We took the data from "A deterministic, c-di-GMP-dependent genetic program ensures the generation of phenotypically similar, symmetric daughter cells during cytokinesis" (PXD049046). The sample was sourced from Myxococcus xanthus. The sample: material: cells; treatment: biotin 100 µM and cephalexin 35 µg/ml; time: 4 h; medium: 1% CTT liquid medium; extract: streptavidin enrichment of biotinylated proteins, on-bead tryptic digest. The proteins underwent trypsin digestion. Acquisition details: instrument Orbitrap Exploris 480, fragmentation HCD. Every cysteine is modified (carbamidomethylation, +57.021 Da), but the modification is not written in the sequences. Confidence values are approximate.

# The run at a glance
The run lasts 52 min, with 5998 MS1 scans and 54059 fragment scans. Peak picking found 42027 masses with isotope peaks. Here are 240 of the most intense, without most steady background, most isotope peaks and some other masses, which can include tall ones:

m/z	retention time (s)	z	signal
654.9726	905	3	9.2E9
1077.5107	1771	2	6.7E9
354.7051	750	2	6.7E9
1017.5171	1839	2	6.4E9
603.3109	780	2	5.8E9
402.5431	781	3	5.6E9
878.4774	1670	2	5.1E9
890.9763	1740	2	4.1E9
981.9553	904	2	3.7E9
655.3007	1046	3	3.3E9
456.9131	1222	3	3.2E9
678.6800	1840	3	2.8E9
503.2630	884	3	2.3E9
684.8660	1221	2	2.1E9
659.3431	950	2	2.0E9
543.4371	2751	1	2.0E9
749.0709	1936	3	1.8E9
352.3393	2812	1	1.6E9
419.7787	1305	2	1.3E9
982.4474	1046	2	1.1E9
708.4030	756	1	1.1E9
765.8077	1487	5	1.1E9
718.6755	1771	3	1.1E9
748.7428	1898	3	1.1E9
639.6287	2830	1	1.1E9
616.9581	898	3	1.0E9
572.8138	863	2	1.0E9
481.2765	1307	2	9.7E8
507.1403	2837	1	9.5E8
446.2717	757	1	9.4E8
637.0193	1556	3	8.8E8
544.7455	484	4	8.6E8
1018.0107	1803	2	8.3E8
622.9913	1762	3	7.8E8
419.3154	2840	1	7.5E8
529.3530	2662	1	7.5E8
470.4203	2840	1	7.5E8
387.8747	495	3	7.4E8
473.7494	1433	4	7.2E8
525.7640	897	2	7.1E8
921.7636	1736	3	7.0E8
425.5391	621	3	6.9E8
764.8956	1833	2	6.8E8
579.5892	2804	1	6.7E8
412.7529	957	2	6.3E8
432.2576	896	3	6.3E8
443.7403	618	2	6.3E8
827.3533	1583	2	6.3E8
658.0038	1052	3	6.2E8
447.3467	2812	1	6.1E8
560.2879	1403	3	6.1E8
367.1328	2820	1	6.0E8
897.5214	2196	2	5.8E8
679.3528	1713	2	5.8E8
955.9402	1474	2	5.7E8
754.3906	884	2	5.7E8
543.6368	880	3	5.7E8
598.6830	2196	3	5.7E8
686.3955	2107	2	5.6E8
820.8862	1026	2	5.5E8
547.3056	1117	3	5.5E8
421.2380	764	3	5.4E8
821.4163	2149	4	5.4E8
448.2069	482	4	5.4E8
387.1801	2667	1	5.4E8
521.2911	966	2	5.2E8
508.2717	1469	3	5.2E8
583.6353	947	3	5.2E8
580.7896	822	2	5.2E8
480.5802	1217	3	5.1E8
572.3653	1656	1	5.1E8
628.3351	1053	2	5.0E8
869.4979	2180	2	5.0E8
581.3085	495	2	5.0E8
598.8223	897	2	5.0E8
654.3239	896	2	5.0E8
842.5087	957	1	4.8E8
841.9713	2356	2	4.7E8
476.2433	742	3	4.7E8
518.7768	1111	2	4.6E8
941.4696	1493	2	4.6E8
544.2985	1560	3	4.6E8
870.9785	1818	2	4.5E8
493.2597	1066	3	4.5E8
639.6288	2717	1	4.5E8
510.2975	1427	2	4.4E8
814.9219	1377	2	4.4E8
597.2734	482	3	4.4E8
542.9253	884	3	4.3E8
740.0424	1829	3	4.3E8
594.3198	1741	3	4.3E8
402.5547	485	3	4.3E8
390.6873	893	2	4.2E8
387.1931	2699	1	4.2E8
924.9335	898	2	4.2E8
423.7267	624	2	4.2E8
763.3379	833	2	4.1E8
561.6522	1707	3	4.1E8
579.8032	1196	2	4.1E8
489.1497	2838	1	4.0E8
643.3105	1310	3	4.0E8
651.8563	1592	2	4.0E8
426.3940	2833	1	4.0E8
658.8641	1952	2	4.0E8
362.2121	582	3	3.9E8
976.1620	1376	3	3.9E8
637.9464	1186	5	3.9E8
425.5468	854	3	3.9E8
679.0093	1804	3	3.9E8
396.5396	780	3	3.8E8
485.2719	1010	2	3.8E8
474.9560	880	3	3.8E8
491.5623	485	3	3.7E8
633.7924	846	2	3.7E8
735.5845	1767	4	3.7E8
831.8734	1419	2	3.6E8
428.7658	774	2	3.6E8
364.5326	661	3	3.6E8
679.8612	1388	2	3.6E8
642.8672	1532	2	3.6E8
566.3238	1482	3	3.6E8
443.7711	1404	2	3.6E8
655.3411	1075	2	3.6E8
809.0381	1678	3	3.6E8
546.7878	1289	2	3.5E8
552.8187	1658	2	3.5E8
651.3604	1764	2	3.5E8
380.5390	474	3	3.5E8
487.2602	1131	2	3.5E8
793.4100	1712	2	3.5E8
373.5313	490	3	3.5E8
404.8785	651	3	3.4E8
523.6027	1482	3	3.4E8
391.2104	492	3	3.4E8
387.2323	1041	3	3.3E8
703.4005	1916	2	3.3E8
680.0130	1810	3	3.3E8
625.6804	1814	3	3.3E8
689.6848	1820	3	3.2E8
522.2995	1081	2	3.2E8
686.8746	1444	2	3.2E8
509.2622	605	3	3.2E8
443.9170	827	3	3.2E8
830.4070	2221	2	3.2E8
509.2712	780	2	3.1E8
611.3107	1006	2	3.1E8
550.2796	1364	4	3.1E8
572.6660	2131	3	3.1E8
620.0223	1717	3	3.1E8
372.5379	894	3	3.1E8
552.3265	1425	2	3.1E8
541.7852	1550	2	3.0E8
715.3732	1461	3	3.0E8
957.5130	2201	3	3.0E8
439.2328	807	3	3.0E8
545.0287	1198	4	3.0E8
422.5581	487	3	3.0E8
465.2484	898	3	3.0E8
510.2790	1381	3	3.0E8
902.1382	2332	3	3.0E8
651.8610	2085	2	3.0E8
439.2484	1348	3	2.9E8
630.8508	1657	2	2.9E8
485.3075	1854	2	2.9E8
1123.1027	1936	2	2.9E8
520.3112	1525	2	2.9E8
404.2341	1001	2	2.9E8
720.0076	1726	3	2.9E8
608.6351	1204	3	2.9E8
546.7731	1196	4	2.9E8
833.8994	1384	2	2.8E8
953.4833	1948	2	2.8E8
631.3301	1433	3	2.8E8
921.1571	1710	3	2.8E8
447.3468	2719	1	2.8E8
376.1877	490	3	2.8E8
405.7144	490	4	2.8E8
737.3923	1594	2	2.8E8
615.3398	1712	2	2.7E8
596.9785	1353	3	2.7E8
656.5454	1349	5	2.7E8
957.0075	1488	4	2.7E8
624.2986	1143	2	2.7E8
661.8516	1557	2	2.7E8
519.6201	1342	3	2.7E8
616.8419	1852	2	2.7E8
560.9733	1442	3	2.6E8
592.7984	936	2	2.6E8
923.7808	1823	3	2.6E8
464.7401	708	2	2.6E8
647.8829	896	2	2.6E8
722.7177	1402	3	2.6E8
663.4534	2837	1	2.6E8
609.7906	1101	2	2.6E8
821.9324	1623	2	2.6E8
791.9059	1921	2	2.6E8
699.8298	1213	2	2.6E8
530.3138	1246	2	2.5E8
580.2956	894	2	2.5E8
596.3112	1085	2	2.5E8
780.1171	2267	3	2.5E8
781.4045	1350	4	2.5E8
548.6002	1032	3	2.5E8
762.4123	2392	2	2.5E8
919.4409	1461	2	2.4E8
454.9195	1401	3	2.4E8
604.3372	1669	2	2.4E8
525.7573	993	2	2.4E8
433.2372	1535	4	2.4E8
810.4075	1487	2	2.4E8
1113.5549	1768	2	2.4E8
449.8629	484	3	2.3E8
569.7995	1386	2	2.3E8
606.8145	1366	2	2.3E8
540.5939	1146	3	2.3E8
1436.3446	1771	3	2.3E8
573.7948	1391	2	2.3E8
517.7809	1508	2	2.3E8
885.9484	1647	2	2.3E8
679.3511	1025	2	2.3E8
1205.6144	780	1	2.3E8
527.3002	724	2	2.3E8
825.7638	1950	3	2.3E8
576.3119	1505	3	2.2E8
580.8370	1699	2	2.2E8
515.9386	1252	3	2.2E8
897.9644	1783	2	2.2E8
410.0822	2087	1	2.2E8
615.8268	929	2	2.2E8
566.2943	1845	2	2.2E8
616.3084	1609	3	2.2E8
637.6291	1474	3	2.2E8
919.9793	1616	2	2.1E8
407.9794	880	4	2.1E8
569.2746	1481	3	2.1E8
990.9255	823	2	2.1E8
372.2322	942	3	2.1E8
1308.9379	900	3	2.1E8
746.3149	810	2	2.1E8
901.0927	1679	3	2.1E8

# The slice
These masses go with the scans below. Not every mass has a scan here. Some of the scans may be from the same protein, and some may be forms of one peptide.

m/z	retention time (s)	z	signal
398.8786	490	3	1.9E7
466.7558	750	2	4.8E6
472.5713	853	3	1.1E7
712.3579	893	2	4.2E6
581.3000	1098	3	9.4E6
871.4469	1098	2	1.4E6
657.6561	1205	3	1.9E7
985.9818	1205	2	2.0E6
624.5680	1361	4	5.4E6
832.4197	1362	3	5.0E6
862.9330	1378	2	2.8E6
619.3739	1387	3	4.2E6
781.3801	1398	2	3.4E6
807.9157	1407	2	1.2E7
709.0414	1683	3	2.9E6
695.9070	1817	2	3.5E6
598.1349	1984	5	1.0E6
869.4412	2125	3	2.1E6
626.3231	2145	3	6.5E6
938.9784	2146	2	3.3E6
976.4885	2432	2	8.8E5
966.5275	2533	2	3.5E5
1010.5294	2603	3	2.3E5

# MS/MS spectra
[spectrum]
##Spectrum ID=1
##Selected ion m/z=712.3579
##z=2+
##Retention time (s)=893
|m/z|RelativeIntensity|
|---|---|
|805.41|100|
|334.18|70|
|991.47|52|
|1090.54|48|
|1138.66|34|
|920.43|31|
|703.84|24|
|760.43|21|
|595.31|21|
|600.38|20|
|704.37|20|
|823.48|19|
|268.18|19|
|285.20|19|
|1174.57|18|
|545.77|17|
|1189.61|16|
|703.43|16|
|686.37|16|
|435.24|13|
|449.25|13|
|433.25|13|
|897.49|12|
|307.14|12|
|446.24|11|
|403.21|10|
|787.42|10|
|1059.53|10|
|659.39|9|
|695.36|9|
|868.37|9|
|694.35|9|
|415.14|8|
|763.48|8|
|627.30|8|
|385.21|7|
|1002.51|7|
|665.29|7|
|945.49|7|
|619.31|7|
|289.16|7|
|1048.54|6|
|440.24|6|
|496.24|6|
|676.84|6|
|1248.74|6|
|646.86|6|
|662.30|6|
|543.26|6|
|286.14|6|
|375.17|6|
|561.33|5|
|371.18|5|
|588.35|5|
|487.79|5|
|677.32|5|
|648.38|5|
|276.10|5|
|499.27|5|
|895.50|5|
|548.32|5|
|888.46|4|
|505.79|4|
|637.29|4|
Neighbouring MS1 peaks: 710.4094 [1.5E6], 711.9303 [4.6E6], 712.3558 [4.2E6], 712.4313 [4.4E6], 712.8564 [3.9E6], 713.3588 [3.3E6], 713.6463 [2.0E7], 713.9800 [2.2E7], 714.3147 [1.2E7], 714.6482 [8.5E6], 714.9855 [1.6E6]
Peptide candidates:
1) AYVVADPCIKCK | 0.99
Annotated peaks:
307.14	y2
435.24	y3
548.32	y4
805.41	y6
403.21	y6^2
920.43	y7
991.47	y8
496.24	y8^2
1090.54	y9
545.77	y9^2
1189.61	y10
595.31	y10^2
676.84	y11^2
334.18	b3
433.25	b4
619.31	b6
703.84	prec-NH3^2
286.14	internal-VAD
371.18	internal-PCI
385.21	internal-VVAD
499.27	internal-PCIK
Likely also present: KRPAVVGDQVVVR [z=2] - b2 285.20, y5 600.38, b8 823.48, y11 1138.66, b12 1248.74

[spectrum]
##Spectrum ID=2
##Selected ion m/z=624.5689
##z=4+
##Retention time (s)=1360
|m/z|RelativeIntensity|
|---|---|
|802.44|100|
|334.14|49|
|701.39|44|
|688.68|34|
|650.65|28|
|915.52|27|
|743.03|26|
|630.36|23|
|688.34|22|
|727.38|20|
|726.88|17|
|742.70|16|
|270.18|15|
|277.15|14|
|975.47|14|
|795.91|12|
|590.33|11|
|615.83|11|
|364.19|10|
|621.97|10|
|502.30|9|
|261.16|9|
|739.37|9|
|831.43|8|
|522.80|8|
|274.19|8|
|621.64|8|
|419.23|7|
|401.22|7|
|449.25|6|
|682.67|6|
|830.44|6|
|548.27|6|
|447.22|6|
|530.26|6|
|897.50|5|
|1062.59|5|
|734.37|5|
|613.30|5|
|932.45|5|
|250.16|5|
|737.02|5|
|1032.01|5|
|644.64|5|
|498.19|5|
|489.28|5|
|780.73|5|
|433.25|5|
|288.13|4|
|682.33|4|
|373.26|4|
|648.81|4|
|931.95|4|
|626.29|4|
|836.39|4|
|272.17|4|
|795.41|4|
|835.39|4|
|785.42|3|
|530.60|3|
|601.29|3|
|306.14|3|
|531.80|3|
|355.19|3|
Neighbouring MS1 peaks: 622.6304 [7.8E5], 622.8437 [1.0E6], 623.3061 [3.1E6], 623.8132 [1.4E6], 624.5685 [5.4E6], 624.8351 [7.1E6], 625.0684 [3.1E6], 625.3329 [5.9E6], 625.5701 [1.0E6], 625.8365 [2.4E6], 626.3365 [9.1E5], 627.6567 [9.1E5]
Peptide candidates:
1) GVIYLSGSEHPESLEGLHTSVQR | 0.90
Annotated peaks:
489.28	y4
590.33	y5
727.38	y6
364.19	y6^2
897.50	y8
449.25	y8^2
726.88	y13^2
795.41	y14^2
530.60	y14^3
931.95	y17^2
621.64	y17^3
975.47	y18^2
650.65	y18^3
1032.01	y19^2
688.34	y19^3
742.70	y20^3
270.18	b3
433.25	b4
355.19	y6-H2O^2
621.97	y17^3+i
688.68	y19^3+i
743.03	y20^3+i
932.45	y17^2+i

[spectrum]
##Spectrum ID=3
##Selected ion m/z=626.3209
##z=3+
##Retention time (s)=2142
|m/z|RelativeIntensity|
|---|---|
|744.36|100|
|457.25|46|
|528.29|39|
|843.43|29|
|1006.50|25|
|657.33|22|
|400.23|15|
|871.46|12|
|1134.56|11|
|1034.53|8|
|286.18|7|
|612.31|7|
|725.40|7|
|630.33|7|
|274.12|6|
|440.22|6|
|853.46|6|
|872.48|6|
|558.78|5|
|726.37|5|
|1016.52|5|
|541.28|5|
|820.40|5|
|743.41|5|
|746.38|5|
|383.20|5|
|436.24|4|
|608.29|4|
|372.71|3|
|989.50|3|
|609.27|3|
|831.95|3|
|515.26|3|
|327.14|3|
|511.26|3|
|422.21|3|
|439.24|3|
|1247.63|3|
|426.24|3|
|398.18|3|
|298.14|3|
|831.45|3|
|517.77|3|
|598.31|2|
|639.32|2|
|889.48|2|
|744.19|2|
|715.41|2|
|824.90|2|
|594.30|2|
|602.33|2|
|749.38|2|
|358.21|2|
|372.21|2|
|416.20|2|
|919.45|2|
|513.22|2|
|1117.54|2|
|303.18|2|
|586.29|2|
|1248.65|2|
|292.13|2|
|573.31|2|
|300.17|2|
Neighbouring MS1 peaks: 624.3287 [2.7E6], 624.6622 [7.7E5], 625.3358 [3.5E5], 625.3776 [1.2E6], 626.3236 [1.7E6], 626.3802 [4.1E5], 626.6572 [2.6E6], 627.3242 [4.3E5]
Peptide candidates:
1) TLAASWLQYVSEAGPGAR | 0.99
Annotated peaks:
303.18	y3
400.23	y4
457.25	y5
528.29	y6
657.33	y7
744.36	y8
843.43	y9
1006.50	y10
1134.56	y11
1247.63	y12
286.18	b3
630.33	b6
743.41	b7
871.46	b8
1034.53	b9
383.20	y4-NH3
440.22	y5-NH3
511.26	y6-NH3
639.32	y7-H2O
1117.54	y11-NH3
558.78	y11-H2O^2
426.24	b5-H2O
612.31	b6-H2O
725.40	b7-H2O
853.46	b8-H2O
1016.52	b9-H2O
602.33	a6
715.41	a7
274.12	internal-SW
292.13	internal-QY
300.17	internal-WL
416.20	internal-AASW
515.26	internal-SWLQ

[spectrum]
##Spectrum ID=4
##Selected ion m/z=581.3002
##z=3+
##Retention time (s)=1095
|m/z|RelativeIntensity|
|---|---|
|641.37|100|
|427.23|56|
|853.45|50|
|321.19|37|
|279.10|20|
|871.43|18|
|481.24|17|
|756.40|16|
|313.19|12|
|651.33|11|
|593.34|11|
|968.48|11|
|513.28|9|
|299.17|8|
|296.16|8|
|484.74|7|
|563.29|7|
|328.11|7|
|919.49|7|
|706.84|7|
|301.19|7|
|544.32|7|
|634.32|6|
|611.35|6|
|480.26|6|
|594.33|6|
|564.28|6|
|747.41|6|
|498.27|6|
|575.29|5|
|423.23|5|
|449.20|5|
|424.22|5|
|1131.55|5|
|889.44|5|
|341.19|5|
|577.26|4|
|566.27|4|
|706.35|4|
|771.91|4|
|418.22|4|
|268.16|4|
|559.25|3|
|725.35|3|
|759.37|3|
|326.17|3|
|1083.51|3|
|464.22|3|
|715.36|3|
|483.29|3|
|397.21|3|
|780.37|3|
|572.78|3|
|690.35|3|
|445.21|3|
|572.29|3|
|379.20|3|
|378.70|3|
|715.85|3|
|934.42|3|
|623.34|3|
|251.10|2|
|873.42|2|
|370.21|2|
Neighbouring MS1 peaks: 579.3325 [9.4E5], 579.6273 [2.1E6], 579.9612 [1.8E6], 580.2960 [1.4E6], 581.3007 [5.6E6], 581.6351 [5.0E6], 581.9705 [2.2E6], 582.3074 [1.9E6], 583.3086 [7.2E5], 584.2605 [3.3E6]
Peptide candidates:
1) QALQGLYDPDPSRPGK | 0.99
Annotated peaks:
301.19	y3
544.32	y5
641.37	y6
321.19	y6^2
756.40	y7
378.70	y7^2
853.45	y8
427.23	y8^2
968.48	y9
484.74	y9^2
1131.55	y10
566.27	y10^2
651.33	y12^2
715.36	y13^2
771.91	y14^2
313.19	b3
498.27	b5
611.35	b6
889.44	b8
418.22	y8-H2O^2
706.35	y13-H2O^2
706.84	y13-NH3^2
296.16	b3-NH3
423.23	b4-H2O
424.22	b4-NH3
480.26	b5-H2O
481.24	b5-NH3
593.34	b6-H2O
594.33	b6-NH3
871.43	b8-H2O
1083.51	b10-H2O
575.29	prec-H2O^3
251.10	internal-YD-CO
279.10	internal-YD
299.17	internal-LQG
328.11	internal-DPD
341.19	internal-PSR
370.21	internal-ALQG
449.20	internal-GLYD

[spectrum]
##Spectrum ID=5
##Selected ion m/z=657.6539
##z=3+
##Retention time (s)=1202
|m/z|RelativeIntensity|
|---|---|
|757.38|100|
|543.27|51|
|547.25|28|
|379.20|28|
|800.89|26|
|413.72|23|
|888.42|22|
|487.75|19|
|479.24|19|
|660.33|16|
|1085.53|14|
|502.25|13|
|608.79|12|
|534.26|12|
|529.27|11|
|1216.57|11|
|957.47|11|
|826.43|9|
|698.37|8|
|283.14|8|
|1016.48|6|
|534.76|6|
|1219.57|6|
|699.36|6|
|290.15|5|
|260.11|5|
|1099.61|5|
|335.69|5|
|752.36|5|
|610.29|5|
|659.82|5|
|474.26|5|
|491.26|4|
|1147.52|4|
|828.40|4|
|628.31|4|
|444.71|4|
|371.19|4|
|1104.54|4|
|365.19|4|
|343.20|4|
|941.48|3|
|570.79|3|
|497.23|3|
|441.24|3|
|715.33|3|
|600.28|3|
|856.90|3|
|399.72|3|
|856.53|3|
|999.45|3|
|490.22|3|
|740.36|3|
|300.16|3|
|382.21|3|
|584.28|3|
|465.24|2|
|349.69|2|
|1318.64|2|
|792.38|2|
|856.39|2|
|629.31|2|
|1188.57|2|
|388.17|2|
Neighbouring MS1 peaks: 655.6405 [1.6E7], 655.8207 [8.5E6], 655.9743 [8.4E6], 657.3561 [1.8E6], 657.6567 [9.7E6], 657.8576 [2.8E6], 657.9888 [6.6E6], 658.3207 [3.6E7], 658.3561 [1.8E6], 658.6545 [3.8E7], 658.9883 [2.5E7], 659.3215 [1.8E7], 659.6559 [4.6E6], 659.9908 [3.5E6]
Peptide candidates:
1) AGIEPGQVDYLEAHGTGTR | 0.90
Annotated peaks:
491.26	y5
628.31	y6
699.36	y7
828.40	y8
941.48	y9
1104.54	y10
1219.57	y11
610.29	y11^2
1318.64	y12
659.82	y12^2
752.36	y14^2
800.89	y15^2
371.19	b4
792.38	y15-NH3^2
856.90	y16-NH3^2
343.20	a4
Likely also present: LNHHPVQMQMPIGAEDR [z=3] - y2 290.15, b3 365.19, y4 490.22, b4 502.25, y5 547.25, y6 660.33, b6 698.37, y7 757.38, b7 826.43, y8 888.42, b8 957.47, y9 1016.48, b9 1085.53, y10 1147.52, b10 1216.57

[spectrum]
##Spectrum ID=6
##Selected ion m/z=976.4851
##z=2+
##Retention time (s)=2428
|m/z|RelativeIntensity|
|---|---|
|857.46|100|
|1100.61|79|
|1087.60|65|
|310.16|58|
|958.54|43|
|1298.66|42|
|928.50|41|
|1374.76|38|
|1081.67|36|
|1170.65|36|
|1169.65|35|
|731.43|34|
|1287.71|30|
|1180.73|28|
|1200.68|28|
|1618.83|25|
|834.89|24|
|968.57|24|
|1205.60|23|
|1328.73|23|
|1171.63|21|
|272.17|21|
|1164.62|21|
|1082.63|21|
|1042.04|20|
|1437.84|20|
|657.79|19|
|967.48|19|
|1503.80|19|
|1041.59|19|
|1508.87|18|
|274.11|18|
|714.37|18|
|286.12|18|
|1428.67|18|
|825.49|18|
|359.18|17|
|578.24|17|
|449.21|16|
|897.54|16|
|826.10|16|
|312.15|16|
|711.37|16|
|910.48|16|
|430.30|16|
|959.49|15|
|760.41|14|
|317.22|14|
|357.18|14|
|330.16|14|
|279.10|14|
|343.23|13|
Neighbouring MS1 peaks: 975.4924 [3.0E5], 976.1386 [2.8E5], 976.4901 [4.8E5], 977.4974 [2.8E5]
Peptide candidates:
1) SFVDESSIEQVTAELLGK | 0.90
Annotated peaks:
317.22	y3
430.30	y4
731.43	y7
1087.60	y10
1200.68	y11
1287.71	y12
1374.76	y13
1503.80	y14
1618.83	y15
449.21	b4
578.24	b5
967.48	prec-H2O^2

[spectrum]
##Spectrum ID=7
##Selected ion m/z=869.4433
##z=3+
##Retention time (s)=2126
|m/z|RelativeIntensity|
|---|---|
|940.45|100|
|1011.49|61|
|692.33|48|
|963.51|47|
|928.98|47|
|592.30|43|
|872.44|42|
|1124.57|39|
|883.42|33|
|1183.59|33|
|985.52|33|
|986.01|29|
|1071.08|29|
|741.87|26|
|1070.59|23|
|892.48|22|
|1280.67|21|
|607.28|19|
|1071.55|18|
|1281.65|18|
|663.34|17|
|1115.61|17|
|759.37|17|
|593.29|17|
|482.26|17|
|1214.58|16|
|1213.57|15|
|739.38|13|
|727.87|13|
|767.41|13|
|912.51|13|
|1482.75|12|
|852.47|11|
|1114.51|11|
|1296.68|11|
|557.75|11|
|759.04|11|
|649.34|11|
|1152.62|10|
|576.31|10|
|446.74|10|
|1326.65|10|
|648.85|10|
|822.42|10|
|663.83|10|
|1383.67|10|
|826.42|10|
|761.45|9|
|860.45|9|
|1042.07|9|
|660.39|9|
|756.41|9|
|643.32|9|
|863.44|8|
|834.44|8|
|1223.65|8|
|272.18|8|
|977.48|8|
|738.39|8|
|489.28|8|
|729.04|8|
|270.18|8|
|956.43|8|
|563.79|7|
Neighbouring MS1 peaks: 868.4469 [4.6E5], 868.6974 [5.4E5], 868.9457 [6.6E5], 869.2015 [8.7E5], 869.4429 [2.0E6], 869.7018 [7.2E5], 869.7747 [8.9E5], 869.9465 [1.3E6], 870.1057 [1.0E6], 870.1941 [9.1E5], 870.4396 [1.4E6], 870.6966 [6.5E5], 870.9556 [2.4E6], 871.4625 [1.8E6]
Peptide candidates:
1) ASRPGDDAWTGVLGVIAGGYSSGGSIR | 0.90
Annotated peaks:
489.28	y5
576.31	y6
663.34	y7
826.42	y8
883.42	y9
940.45	y10
1011.49	y11
1124.57	y12
1223.65	y13
1280.67	y14
956.43	b9
1114.51	b11
557.75	b11^2
1213.57	b12
607.28	b12^2
1326.65	b13
663.83	b13^2
1383.67	b14
692.33	b14^2
1482.75	b15
741.87	b15^2
738.39	y16-NH3^2
863.44	prec-H2O^3
270.18	internal-GVL
1214.58	b12+i

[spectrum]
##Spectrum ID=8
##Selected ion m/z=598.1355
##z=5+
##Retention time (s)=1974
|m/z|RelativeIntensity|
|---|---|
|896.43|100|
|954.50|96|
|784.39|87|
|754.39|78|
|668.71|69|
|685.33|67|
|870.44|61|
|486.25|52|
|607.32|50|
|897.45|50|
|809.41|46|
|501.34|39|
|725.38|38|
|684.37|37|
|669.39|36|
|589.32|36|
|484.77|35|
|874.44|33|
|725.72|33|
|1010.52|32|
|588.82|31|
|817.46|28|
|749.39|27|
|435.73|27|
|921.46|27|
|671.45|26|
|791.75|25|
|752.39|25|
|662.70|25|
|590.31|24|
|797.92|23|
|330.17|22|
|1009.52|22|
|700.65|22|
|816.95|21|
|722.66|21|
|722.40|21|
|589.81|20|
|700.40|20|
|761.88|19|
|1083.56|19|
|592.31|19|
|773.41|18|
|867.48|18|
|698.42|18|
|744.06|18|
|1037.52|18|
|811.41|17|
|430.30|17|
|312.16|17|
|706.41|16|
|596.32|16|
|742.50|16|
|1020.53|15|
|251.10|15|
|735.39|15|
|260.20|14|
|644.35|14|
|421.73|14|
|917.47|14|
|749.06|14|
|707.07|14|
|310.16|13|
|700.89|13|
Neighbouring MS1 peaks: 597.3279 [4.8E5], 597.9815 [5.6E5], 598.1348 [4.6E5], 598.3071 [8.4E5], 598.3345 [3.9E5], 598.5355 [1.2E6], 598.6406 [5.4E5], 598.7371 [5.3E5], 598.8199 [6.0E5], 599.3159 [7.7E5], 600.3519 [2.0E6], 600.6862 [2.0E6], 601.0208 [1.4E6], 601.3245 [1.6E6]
Peptide candidates:
1) TSERPLWIGSVKPNIGHTEAAAGIAGLIK | 0.90
Annotated peaks:
260.20	y2
430.30	y4
501.34	y5
671.45	y7
816.95	y17^2
668.71	y21^3
706.41	y22^3
684.37	b6
870.44	b7
435.73	b7^2
725.38	b20^3
749.06	b21^3
791.75	b23^3
749.39	b21^3+i
817.46	y17^2+i
Likely also present: HTIFGEVLSGYDVVEK [z=3] - y5 589.32, b6 685.33, b7 784.39, y8 896.43, y9 1009.52

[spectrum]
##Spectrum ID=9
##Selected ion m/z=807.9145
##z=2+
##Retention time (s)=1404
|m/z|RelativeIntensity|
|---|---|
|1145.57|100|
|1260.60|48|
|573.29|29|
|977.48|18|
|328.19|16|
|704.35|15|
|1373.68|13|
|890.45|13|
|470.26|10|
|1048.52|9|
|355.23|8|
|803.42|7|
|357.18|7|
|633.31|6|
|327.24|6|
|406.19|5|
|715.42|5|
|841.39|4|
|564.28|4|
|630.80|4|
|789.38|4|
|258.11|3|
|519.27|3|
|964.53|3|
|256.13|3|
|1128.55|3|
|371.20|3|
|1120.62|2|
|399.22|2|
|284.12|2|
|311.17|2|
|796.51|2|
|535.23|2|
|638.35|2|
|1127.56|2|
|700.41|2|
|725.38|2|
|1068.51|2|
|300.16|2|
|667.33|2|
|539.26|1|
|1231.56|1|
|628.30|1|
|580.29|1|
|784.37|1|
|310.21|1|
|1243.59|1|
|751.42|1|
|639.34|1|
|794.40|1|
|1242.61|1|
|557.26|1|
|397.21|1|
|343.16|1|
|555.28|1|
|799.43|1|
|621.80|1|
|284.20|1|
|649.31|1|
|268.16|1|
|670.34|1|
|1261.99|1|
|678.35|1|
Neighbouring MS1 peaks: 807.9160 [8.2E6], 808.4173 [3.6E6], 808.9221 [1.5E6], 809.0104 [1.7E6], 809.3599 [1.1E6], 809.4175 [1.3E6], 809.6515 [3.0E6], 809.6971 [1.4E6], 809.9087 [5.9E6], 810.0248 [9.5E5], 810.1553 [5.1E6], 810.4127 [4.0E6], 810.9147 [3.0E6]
Peptide candidates:
1) AAVIDPASSVANLCAR | 0.99
Annotated peaks:
406.19	y3
519.27	y4
633.31	y5
704.35	y6
803.42	y7
890.45	y8
977.48	y9
1048.52	y10
1145.57	y11
573.29	y11^2
1260.60	y12
630.80	y12^2
1373.68	y13
355.23	b4
470.26	b5
638.35	b7
725.38	b8
1127.56	y11-H2O
1128.55	y11-NH3
564.28	y11-H2O^2
621.80	y12-H2O^2
678.35	y13-H2O^2
794.40	b9-H2O
327.24	a4
256.13	internal-PAS
284.12	internal-DPA
284.20	internal-AVI
328.19	internal-VID
343.16	internal-PASS
397.21	internal-IDPA
399.22	internal-AVID

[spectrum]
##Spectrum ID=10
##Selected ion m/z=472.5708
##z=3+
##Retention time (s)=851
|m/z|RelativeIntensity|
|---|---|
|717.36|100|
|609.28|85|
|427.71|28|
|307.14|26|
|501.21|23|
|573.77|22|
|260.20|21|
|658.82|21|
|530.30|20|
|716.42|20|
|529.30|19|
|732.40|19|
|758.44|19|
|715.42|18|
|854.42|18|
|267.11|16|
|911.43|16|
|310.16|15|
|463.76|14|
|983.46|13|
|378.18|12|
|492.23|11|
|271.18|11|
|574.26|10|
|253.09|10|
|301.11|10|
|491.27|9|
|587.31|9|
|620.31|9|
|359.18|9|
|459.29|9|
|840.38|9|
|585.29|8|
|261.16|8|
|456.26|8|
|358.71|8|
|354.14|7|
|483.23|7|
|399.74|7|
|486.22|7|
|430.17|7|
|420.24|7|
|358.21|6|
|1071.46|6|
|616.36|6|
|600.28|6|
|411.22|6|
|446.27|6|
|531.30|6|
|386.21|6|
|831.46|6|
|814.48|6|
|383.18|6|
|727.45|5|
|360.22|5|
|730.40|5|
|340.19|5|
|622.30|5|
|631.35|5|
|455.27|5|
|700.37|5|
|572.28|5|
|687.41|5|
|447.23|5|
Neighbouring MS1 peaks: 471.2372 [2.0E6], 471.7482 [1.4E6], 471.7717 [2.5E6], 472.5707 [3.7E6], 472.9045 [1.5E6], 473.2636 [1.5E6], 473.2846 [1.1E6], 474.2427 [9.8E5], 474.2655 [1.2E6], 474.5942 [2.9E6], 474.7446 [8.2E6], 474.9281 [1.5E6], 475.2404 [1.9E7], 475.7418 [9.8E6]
Peptide candidates:
1) VVAYEHPELACK | 0.99
Annotated peaks:
307.14	y2
378.18	y3
491.27	y4
620.31	y5
717.36	y6
359.18	y6^2
854.42	y7
427.71	y7^2
983.46	y8
492.23	y8^2
573.77	y9^2
609.28	y10^2
658.82	y11^2
483.23	y8-H2O^2
600.28	y10-H2O^2
267.11	internal-EH
340.19	internal-PEL
411.22	internal-PELA
430.17	internal-YEH
501.21	internal-AYEH

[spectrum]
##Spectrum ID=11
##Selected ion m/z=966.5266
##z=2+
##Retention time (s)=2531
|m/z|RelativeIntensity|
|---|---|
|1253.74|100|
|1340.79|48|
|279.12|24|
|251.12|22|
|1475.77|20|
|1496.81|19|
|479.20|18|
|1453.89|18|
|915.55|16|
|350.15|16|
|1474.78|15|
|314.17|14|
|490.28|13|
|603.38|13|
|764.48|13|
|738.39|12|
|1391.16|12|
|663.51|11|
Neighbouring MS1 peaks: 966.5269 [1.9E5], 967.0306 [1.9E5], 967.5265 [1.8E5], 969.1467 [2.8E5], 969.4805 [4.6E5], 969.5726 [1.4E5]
Peptide candidates:
1) FMAELSPLQQALLTIEK | 0.99
Annotated peaks:
490.28	y4
603.38	y5
915.55	y8
1253.74	y11
1340.79	y12
279.12	b2
350.15	b3
479.20	b4
251.12	a2
314.17	internal-AEL

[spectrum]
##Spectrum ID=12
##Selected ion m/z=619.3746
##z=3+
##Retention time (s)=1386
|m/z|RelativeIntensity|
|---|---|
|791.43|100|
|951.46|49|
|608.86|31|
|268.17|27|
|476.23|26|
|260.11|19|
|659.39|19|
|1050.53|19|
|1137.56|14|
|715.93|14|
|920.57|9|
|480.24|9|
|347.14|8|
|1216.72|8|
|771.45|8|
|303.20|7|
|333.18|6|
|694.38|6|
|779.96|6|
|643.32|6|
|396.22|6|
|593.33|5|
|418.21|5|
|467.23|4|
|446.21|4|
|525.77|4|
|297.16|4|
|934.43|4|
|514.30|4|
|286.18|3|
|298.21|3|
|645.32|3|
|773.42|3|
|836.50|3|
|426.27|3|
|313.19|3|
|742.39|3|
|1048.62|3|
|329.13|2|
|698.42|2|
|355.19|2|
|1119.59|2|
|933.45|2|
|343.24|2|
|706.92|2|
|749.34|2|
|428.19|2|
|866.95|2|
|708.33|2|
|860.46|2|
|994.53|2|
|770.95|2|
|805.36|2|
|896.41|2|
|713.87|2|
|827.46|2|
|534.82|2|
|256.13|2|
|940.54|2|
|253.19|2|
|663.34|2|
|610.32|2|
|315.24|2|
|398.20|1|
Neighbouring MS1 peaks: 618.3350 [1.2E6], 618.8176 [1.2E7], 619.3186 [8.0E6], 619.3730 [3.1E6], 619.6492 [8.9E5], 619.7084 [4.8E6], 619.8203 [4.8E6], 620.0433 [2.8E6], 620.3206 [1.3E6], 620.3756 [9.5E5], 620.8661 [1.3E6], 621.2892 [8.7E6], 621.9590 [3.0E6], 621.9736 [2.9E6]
Peptide candidates:
1) LALQLTPAQPVRPQPVK | 0.90
Annotated peaks:
920.57	y8
1048.62	y9
1216.72	y11
608.86	y11^2
659.39	y12^2
715.93	y13^2
779.96	y14^2
836.50	y15^2
298.21	b3
426.27	b4
706.92	y13-H2O^2
770.95	y14-H2O^2
771.45	y14-NH3^2
297.16	internal-PAQ
313.19	internal-ALQ
398.20	internal-TPAQ
Likely also present: VSVCPTLFGEK [z=2] - b3 286.18, y3 333.18, b4 446.21, y4 480.24, y5 593.33, y6 694.38, y7 791.43, y8 951.46, y9 1050.53, y10 1137.56

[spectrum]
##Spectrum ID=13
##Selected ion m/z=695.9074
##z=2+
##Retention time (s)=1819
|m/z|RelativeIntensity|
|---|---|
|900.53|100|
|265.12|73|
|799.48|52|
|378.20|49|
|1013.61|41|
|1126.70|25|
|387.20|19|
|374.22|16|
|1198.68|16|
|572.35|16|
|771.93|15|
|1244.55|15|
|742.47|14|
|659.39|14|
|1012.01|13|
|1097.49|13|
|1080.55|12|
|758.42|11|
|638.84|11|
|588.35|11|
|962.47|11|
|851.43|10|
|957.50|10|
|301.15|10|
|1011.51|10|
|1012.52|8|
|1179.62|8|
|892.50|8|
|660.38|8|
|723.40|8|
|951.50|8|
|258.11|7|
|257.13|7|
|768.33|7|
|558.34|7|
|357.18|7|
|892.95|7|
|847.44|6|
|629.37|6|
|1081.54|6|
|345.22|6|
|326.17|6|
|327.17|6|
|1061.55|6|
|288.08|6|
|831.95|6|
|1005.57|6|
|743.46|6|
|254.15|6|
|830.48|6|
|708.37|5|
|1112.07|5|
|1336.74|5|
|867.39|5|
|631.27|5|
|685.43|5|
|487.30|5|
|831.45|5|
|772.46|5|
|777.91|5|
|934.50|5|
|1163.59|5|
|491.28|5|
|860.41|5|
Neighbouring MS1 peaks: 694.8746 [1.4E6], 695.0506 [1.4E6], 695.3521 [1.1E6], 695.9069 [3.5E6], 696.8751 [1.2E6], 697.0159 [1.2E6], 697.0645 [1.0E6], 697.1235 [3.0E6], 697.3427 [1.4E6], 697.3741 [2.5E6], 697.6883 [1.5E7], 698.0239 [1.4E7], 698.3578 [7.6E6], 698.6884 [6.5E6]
Peptide candidates:
1) TYLITGGLGGIGLR | 0.99
Annotated peaks:
345.22	y3
572.35	y6
685.43	y7
799.48	y9
900.53	y10
1013.61	y11
1126.70	y12
265.12	b2
378.20	b3
491.28	b4
1198.68	b13-H2O

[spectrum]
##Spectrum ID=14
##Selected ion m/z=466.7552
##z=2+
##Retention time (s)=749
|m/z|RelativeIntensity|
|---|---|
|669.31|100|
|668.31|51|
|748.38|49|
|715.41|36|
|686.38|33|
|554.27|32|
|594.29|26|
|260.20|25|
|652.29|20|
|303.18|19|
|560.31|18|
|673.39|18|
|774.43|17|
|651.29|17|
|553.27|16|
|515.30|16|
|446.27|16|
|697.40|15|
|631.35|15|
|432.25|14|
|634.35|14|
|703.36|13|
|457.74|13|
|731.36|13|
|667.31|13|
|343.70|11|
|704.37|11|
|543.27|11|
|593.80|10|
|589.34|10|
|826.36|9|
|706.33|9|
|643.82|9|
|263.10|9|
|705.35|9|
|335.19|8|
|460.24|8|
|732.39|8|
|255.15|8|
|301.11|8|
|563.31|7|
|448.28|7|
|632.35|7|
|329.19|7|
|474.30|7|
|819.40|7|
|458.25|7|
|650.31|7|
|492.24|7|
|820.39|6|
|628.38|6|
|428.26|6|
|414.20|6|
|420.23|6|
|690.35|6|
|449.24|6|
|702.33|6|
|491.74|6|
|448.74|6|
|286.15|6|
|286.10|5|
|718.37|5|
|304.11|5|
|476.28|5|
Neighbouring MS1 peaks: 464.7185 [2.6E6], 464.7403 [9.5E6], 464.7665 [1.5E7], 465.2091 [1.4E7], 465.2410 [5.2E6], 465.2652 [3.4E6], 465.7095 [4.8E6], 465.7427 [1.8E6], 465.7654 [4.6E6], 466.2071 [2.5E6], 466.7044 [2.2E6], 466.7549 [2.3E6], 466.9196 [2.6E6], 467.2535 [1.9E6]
Peptide candidates:
1) ALNADLSTK | 0.90
Annotated peaks:
335.19	y3
448.28	y4
563.31	y5
634.35	y6
748.38	y7
731.36	y7-NH3

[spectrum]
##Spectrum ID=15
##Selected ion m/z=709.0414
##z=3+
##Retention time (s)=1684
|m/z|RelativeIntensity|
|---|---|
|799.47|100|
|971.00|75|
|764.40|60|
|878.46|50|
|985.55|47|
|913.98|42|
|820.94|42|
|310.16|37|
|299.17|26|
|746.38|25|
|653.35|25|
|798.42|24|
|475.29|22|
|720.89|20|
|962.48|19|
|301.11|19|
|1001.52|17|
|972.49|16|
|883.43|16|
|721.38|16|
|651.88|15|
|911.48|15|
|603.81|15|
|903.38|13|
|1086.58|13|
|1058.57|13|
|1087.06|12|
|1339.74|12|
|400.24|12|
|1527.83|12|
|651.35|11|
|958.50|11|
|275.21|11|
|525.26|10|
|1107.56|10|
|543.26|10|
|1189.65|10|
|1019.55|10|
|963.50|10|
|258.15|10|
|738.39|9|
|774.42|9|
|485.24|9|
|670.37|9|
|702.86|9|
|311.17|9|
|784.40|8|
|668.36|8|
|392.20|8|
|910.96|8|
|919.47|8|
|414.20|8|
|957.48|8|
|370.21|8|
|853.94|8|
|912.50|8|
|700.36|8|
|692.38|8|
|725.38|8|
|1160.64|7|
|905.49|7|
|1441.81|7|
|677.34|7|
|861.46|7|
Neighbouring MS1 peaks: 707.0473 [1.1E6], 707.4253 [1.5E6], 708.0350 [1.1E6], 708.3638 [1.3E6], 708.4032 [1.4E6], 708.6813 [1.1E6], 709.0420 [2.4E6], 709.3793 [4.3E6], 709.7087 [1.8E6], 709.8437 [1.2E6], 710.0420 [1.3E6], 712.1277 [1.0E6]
Peptide candidates:
1) ALNADLSTK(bio)WPNIAEKK | 0.90
Annotated peaks:
275.21	y2
475.29	y4
799.47	y7
400.24	y7^2
985.55	y8
1339.74	y9
670.37	y9^2
720.89	y10^2
764.40	y11^2
820.94	y12^2
878.46	y13^2
913.98	y14^2
971.00	y15^2
299.17	b3
370.21	b4
485.24	b5
962.48	y15-NH3^2
258.15	internal-EK
301.11	internal-NAD
414.20	internal-LNAD
525.26	internal-PNIAE
543.26	internal-STK(bio)

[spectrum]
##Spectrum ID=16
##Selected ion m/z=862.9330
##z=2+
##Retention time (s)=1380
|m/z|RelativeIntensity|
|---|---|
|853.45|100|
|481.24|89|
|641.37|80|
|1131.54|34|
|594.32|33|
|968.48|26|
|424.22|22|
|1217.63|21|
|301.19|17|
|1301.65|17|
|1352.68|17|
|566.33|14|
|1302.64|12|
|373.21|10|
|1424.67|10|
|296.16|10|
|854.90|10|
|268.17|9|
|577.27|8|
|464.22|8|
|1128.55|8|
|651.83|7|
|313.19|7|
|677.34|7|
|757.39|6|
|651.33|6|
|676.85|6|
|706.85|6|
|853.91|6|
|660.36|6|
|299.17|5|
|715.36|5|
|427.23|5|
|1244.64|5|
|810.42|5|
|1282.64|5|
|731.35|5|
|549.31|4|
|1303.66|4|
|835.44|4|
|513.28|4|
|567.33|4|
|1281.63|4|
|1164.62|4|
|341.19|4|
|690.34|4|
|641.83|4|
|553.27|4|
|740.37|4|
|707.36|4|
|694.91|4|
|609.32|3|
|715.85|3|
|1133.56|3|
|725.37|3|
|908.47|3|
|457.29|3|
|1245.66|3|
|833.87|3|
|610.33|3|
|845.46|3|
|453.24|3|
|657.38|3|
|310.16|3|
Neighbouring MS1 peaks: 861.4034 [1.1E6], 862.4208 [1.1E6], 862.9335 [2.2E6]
Relative to scan 4, the neutral mass is about 17.03 Da lighter. Shared peaks include that scan's y3, y6, y8, y8^2, y9, y10, y12^2 and y13^2. Moved by the same mass: scan 4's b3 to 296.16, b5 to 481.24, b6 to 594.32.
Peptide candidates:
1) (pyro)-QALQGLYDPDPSRPGK | 0.99
Annotated peaks:
301.19	y3
457.29	y4
641.37	y6
853.45	y8
427.23	y8^2
968.48	y9
1131.54	y10
1244.64	y11
1301.65	y12
651.33	y12^2
715.36	y13^2
296.16	b3
424.22	b4
481.24	b5
594.32	b6
757.39	b7
1424.67	b13
835.44	y8-H2O
706.85	y13-NH3^2
464.22	b5-NH3
740.37	b7-NH3
268.17	a3
453.24	a5
566.33	a6
299.17	internal-LQG
313.19	internal-ALQ
341.19	internal-PSR
553.27	internal-PDPSR
651.83	y12^2+i

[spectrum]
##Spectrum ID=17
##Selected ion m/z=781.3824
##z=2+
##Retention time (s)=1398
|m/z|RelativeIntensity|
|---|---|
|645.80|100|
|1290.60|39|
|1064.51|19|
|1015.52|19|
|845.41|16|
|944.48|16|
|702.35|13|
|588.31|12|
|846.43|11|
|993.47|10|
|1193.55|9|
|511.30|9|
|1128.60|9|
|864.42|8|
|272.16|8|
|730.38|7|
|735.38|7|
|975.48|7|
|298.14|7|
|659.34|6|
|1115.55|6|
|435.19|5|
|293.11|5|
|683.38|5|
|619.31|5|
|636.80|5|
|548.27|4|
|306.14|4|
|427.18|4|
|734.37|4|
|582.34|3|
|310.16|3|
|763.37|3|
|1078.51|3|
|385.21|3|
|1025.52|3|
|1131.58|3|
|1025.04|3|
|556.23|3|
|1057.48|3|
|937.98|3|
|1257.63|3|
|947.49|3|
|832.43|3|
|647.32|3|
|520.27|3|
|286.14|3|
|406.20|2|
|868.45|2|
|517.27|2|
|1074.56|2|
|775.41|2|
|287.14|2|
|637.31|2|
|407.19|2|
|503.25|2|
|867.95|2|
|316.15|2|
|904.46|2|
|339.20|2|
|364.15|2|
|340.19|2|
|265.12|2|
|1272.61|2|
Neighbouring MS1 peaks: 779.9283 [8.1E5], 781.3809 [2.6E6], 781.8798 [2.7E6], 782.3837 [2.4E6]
Peptide candidates:
1) SALPEAEEFK(bio)SK | 0.75
2) SALPEAEEFKSK(bio) | 0.15
Annotated peaks (first sequence):
588.31	y3
735.38	y4
864.42	y5
993.47	y6
1064.51	y7
1193.55	y8
1290.60	y9
645.80	y9^2
702.35	y10^2
272.16	b3
1272.61	y9-H2O
636.80	y9-H2O^2
298.14	internal-PEA
340.19	internal-LPE
427.18	internal-PEAE
556.23	internal-PEAEE

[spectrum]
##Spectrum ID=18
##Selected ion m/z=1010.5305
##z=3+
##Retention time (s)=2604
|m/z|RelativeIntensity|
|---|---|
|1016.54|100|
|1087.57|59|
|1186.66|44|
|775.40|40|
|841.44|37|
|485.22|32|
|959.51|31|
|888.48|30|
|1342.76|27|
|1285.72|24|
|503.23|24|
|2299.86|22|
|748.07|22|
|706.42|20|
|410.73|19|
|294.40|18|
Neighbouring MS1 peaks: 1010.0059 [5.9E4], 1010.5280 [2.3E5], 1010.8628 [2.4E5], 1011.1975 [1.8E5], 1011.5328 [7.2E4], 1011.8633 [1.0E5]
Peptide candidates:
1) ACGLTPAAVSGFGVGALSAGVVAGALSVEDAVR | 0.90
Annotated peaks:
775.40	y7
888.48	y8
959.51	y9
1016.54	y10
1087.57	y11
1186.66	y12
1285.72	y13
1342.76	y14
503.23	b5
841.44	b9
485.22	b5-H2O

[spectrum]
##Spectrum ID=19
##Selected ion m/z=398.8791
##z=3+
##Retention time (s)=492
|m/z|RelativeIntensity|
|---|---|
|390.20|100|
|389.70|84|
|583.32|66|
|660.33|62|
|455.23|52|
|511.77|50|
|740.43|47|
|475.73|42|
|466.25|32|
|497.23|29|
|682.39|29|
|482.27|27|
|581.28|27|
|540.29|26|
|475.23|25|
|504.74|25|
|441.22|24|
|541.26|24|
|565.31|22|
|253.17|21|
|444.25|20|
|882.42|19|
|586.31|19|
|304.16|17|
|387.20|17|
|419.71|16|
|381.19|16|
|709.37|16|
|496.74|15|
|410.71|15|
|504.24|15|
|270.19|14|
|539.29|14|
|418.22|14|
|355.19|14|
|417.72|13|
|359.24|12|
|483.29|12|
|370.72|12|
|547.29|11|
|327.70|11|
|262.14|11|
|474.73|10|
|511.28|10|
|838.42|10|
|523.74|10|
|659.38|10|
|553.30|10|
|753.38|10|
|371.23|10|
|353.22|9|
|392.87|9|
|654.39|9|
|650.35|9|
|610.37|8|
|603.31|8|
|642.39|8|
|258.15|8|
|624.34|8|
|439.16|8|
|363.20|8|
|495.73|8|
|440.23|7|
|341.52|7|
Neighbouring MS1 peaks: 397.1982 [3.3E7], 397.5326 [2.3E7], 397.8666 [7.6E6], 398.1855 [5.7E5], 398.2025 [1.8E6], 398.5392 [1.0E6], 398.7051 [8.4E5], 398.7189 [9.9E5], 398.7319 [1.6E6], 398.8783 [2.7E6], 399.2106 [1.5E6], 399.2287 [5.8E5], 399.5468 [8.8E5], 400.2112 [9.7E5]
Peptide candidates:
1) TALAEKDGPHR | 0.99
Annotated peaks:
466.25	y4
581.28	y5
709.37	y6
355.19	y6^2
838.42	y7
419.71	y7^2
455.23	y8^2
511.77	y9^2
341.52	y9^3
547.29	y10^2
410.71	y7-H2O^2
392.87	prec-H2O^3
Likely also present: HGEDLAR [z=2] - y3 359.24, b4 439.16, y5 603.31, y6 660.33

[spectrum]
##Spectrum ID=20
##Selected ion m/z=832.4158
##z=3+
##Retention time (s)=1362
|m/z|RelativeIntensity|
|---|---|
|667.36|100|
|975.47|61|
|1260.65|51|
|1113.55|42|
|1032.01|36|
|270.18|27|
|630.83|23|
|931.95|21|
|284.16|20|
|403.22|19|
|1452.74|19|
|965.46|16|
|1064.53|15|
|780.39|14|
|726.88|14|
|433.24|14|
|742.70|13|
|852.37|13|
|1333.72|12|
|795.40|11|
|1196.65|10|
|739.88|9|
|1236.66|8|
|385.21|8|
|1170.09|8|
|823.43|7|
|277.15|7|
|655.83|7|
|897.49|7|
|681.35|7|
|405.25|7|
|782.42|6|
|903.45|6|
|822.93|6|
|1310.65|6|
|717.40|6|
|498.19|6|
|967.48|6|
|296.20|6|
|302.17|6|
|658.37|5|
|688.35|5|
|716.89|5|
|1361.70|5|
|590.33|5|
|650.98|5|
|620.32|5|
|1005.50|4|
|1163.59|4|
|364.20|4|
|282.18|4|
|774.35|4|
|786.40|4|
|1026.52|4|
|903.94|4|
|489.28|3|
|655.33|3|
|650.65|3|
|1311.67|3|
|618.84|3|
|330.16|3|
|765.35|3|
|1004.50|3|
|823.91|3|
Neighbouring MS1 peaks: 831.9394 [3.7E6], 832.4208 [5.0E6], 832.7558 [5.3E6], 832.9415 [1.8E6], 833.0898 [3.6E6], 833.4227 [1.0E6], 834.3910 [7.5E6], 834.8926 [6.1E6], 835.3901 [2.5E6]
Same neutral mass as scan 2, in a different charge state and at about the same time. The peaks in common include that scan's y6^2, y8, y13^2, y14^2, y17^2, y18^2, y19^2 and y20^3.
Peptide candidates:
1) GVIYLSGSEHPESLEGLHTSVQR | 0.90
Annotated peaks:
489.28	y4
590.33	y5
364.20	y6^2
897.49	y8
1026.52	y9
1452.74	y13
726.88	y13^2
795.40	y14^2
903.45	y16^2
931.95	y17^2
975.47	y18^2
1032.01	y19^2
1113.55	y20^2
742.70	y20^3
1170.09	y21^2
780.39	y21^3
270.18	b3
433.24	b4
786.40	y14-H2O^2
405.25	a4
330.16	internal-ESL
Likely also present: STLTPVVISNM(ox)DEIK [z=2] - b3 302.17, b4 403.22, y6 765.35, y7 852.37, y8 965.46, y9 1064.53, y10 1163.59, y11 1260.65, y12 1361.70

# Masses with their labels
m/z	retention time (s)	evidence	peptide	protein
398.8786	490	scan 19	TALAEKDGPHR	Polyketide synthase type I (Q1D4E8)
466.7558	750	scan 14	ALNADLSTK	Ferredoxin (A0A4Y6AGX4)
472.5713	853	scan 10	VVAYEHPELACK	Polyketide synthase type I (Q1D4E8)
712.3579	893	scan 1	AYVVADPCIKCK	Ferredoxin (A0A4Y6AGX4)
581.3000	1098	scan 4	QALQGLYDPDPSRPGK	Polyketide synthase type I (Q1D4E8)
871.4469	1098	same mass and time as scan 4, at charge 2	QALQGLYDPDPSRPGK	Polyketide synthase type I (Q1D4E8)
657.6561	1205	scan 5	AGIEPGQVDYLEAHGTGTR	Polyketide synthase type I (Q1D4E8)
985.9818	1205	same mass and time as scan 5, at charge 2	AGIEPGQVDYLEAHGTGTR	Polyketide synthase type I (Q1D4E8)
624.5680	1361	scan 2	GVIYLSGSEHPESLEGLHTSVQR	Polyketide synthase type I (Q1D4E8)
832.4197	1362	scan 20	GVIYLSGSEHPESLEGLHTSVQR	Polyketide synthase type I (Q1D4E8)
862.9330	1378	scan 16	(pyro)-QALQGLYDPDPSRPGK	Polyketide synthase type I (Q1D4E8)
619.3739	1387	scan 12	LALQLTPAQPVRPQPVK	Polyketide synthase type I (Q1D4E8)
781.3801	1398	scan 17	SALPEAEEFK(bio)SK (site uncertain)	Ferredoxin (A0A4Y6AGX4)
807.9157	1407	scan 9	AAVIDPASSVANLCAR	Polyketide synthase type I (Q1D4E8)
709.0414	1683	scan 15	ALNADLSTK(bio)WPNIAEKK	Ferredoxin (A0A4Y6AGX4)
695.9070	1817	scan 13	TYLITGGLGGIGLR	Polyketide synthase type I (Q1D4E8)
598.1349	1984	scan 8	TSERPLWIGSVKPNIGHTEAAAGIAGLIK	Polyketide synthase type I (Q1D4E8)
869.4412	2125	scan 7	ASRPGDDAWTGVLGVIAGGYSSGGSIR	Polyketide synthase type I (Q1D4E8)
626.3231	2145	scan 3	TLAASWLQYVSEAGPGAR	Polyketide synthase type I (Q1D4E8)
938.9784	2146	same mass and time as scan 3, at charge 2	TLAASWLQYVSEAGPGAR	Polyketide synthase type I (Q1D4E8)
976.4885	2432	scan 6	SFVDESSIEQVTAELLGK	Polyketide synthase type I (Q1D4E8)
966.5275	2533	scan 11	FMAELSPLQQALLTIEK	Polyketide synthase type I (Q1D4E8)
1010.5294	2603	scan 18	ACGLTPAAVSGFGVGALSAGVVAGALSVEDAVR	Polyketide synthase type I (Q1D4E8)

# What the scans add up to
- Scans 1, 14, 15 and 17: 4 peptides of Ferredoxin (BHS09_14745, A0A4Y6AGX4). These scans cover residues 2-13 and 70-98 of its 111 residues.
- Scans 2, 3, 4, 5, 6, 7, 8, 9, 10, 11, 12, 13, 16, 18, 19 and 20: 14 peptides of Polyketide synthase type I (MXAN_4300, Q1D4E8). These scans cover residues 8-24, 78-93, 331-349, 368-396, 433-443, 490-507, 635-684, 712-727, 761-787, 905-927, 980-991, 1052-1065 and 1383-1400 of its 1422 residues.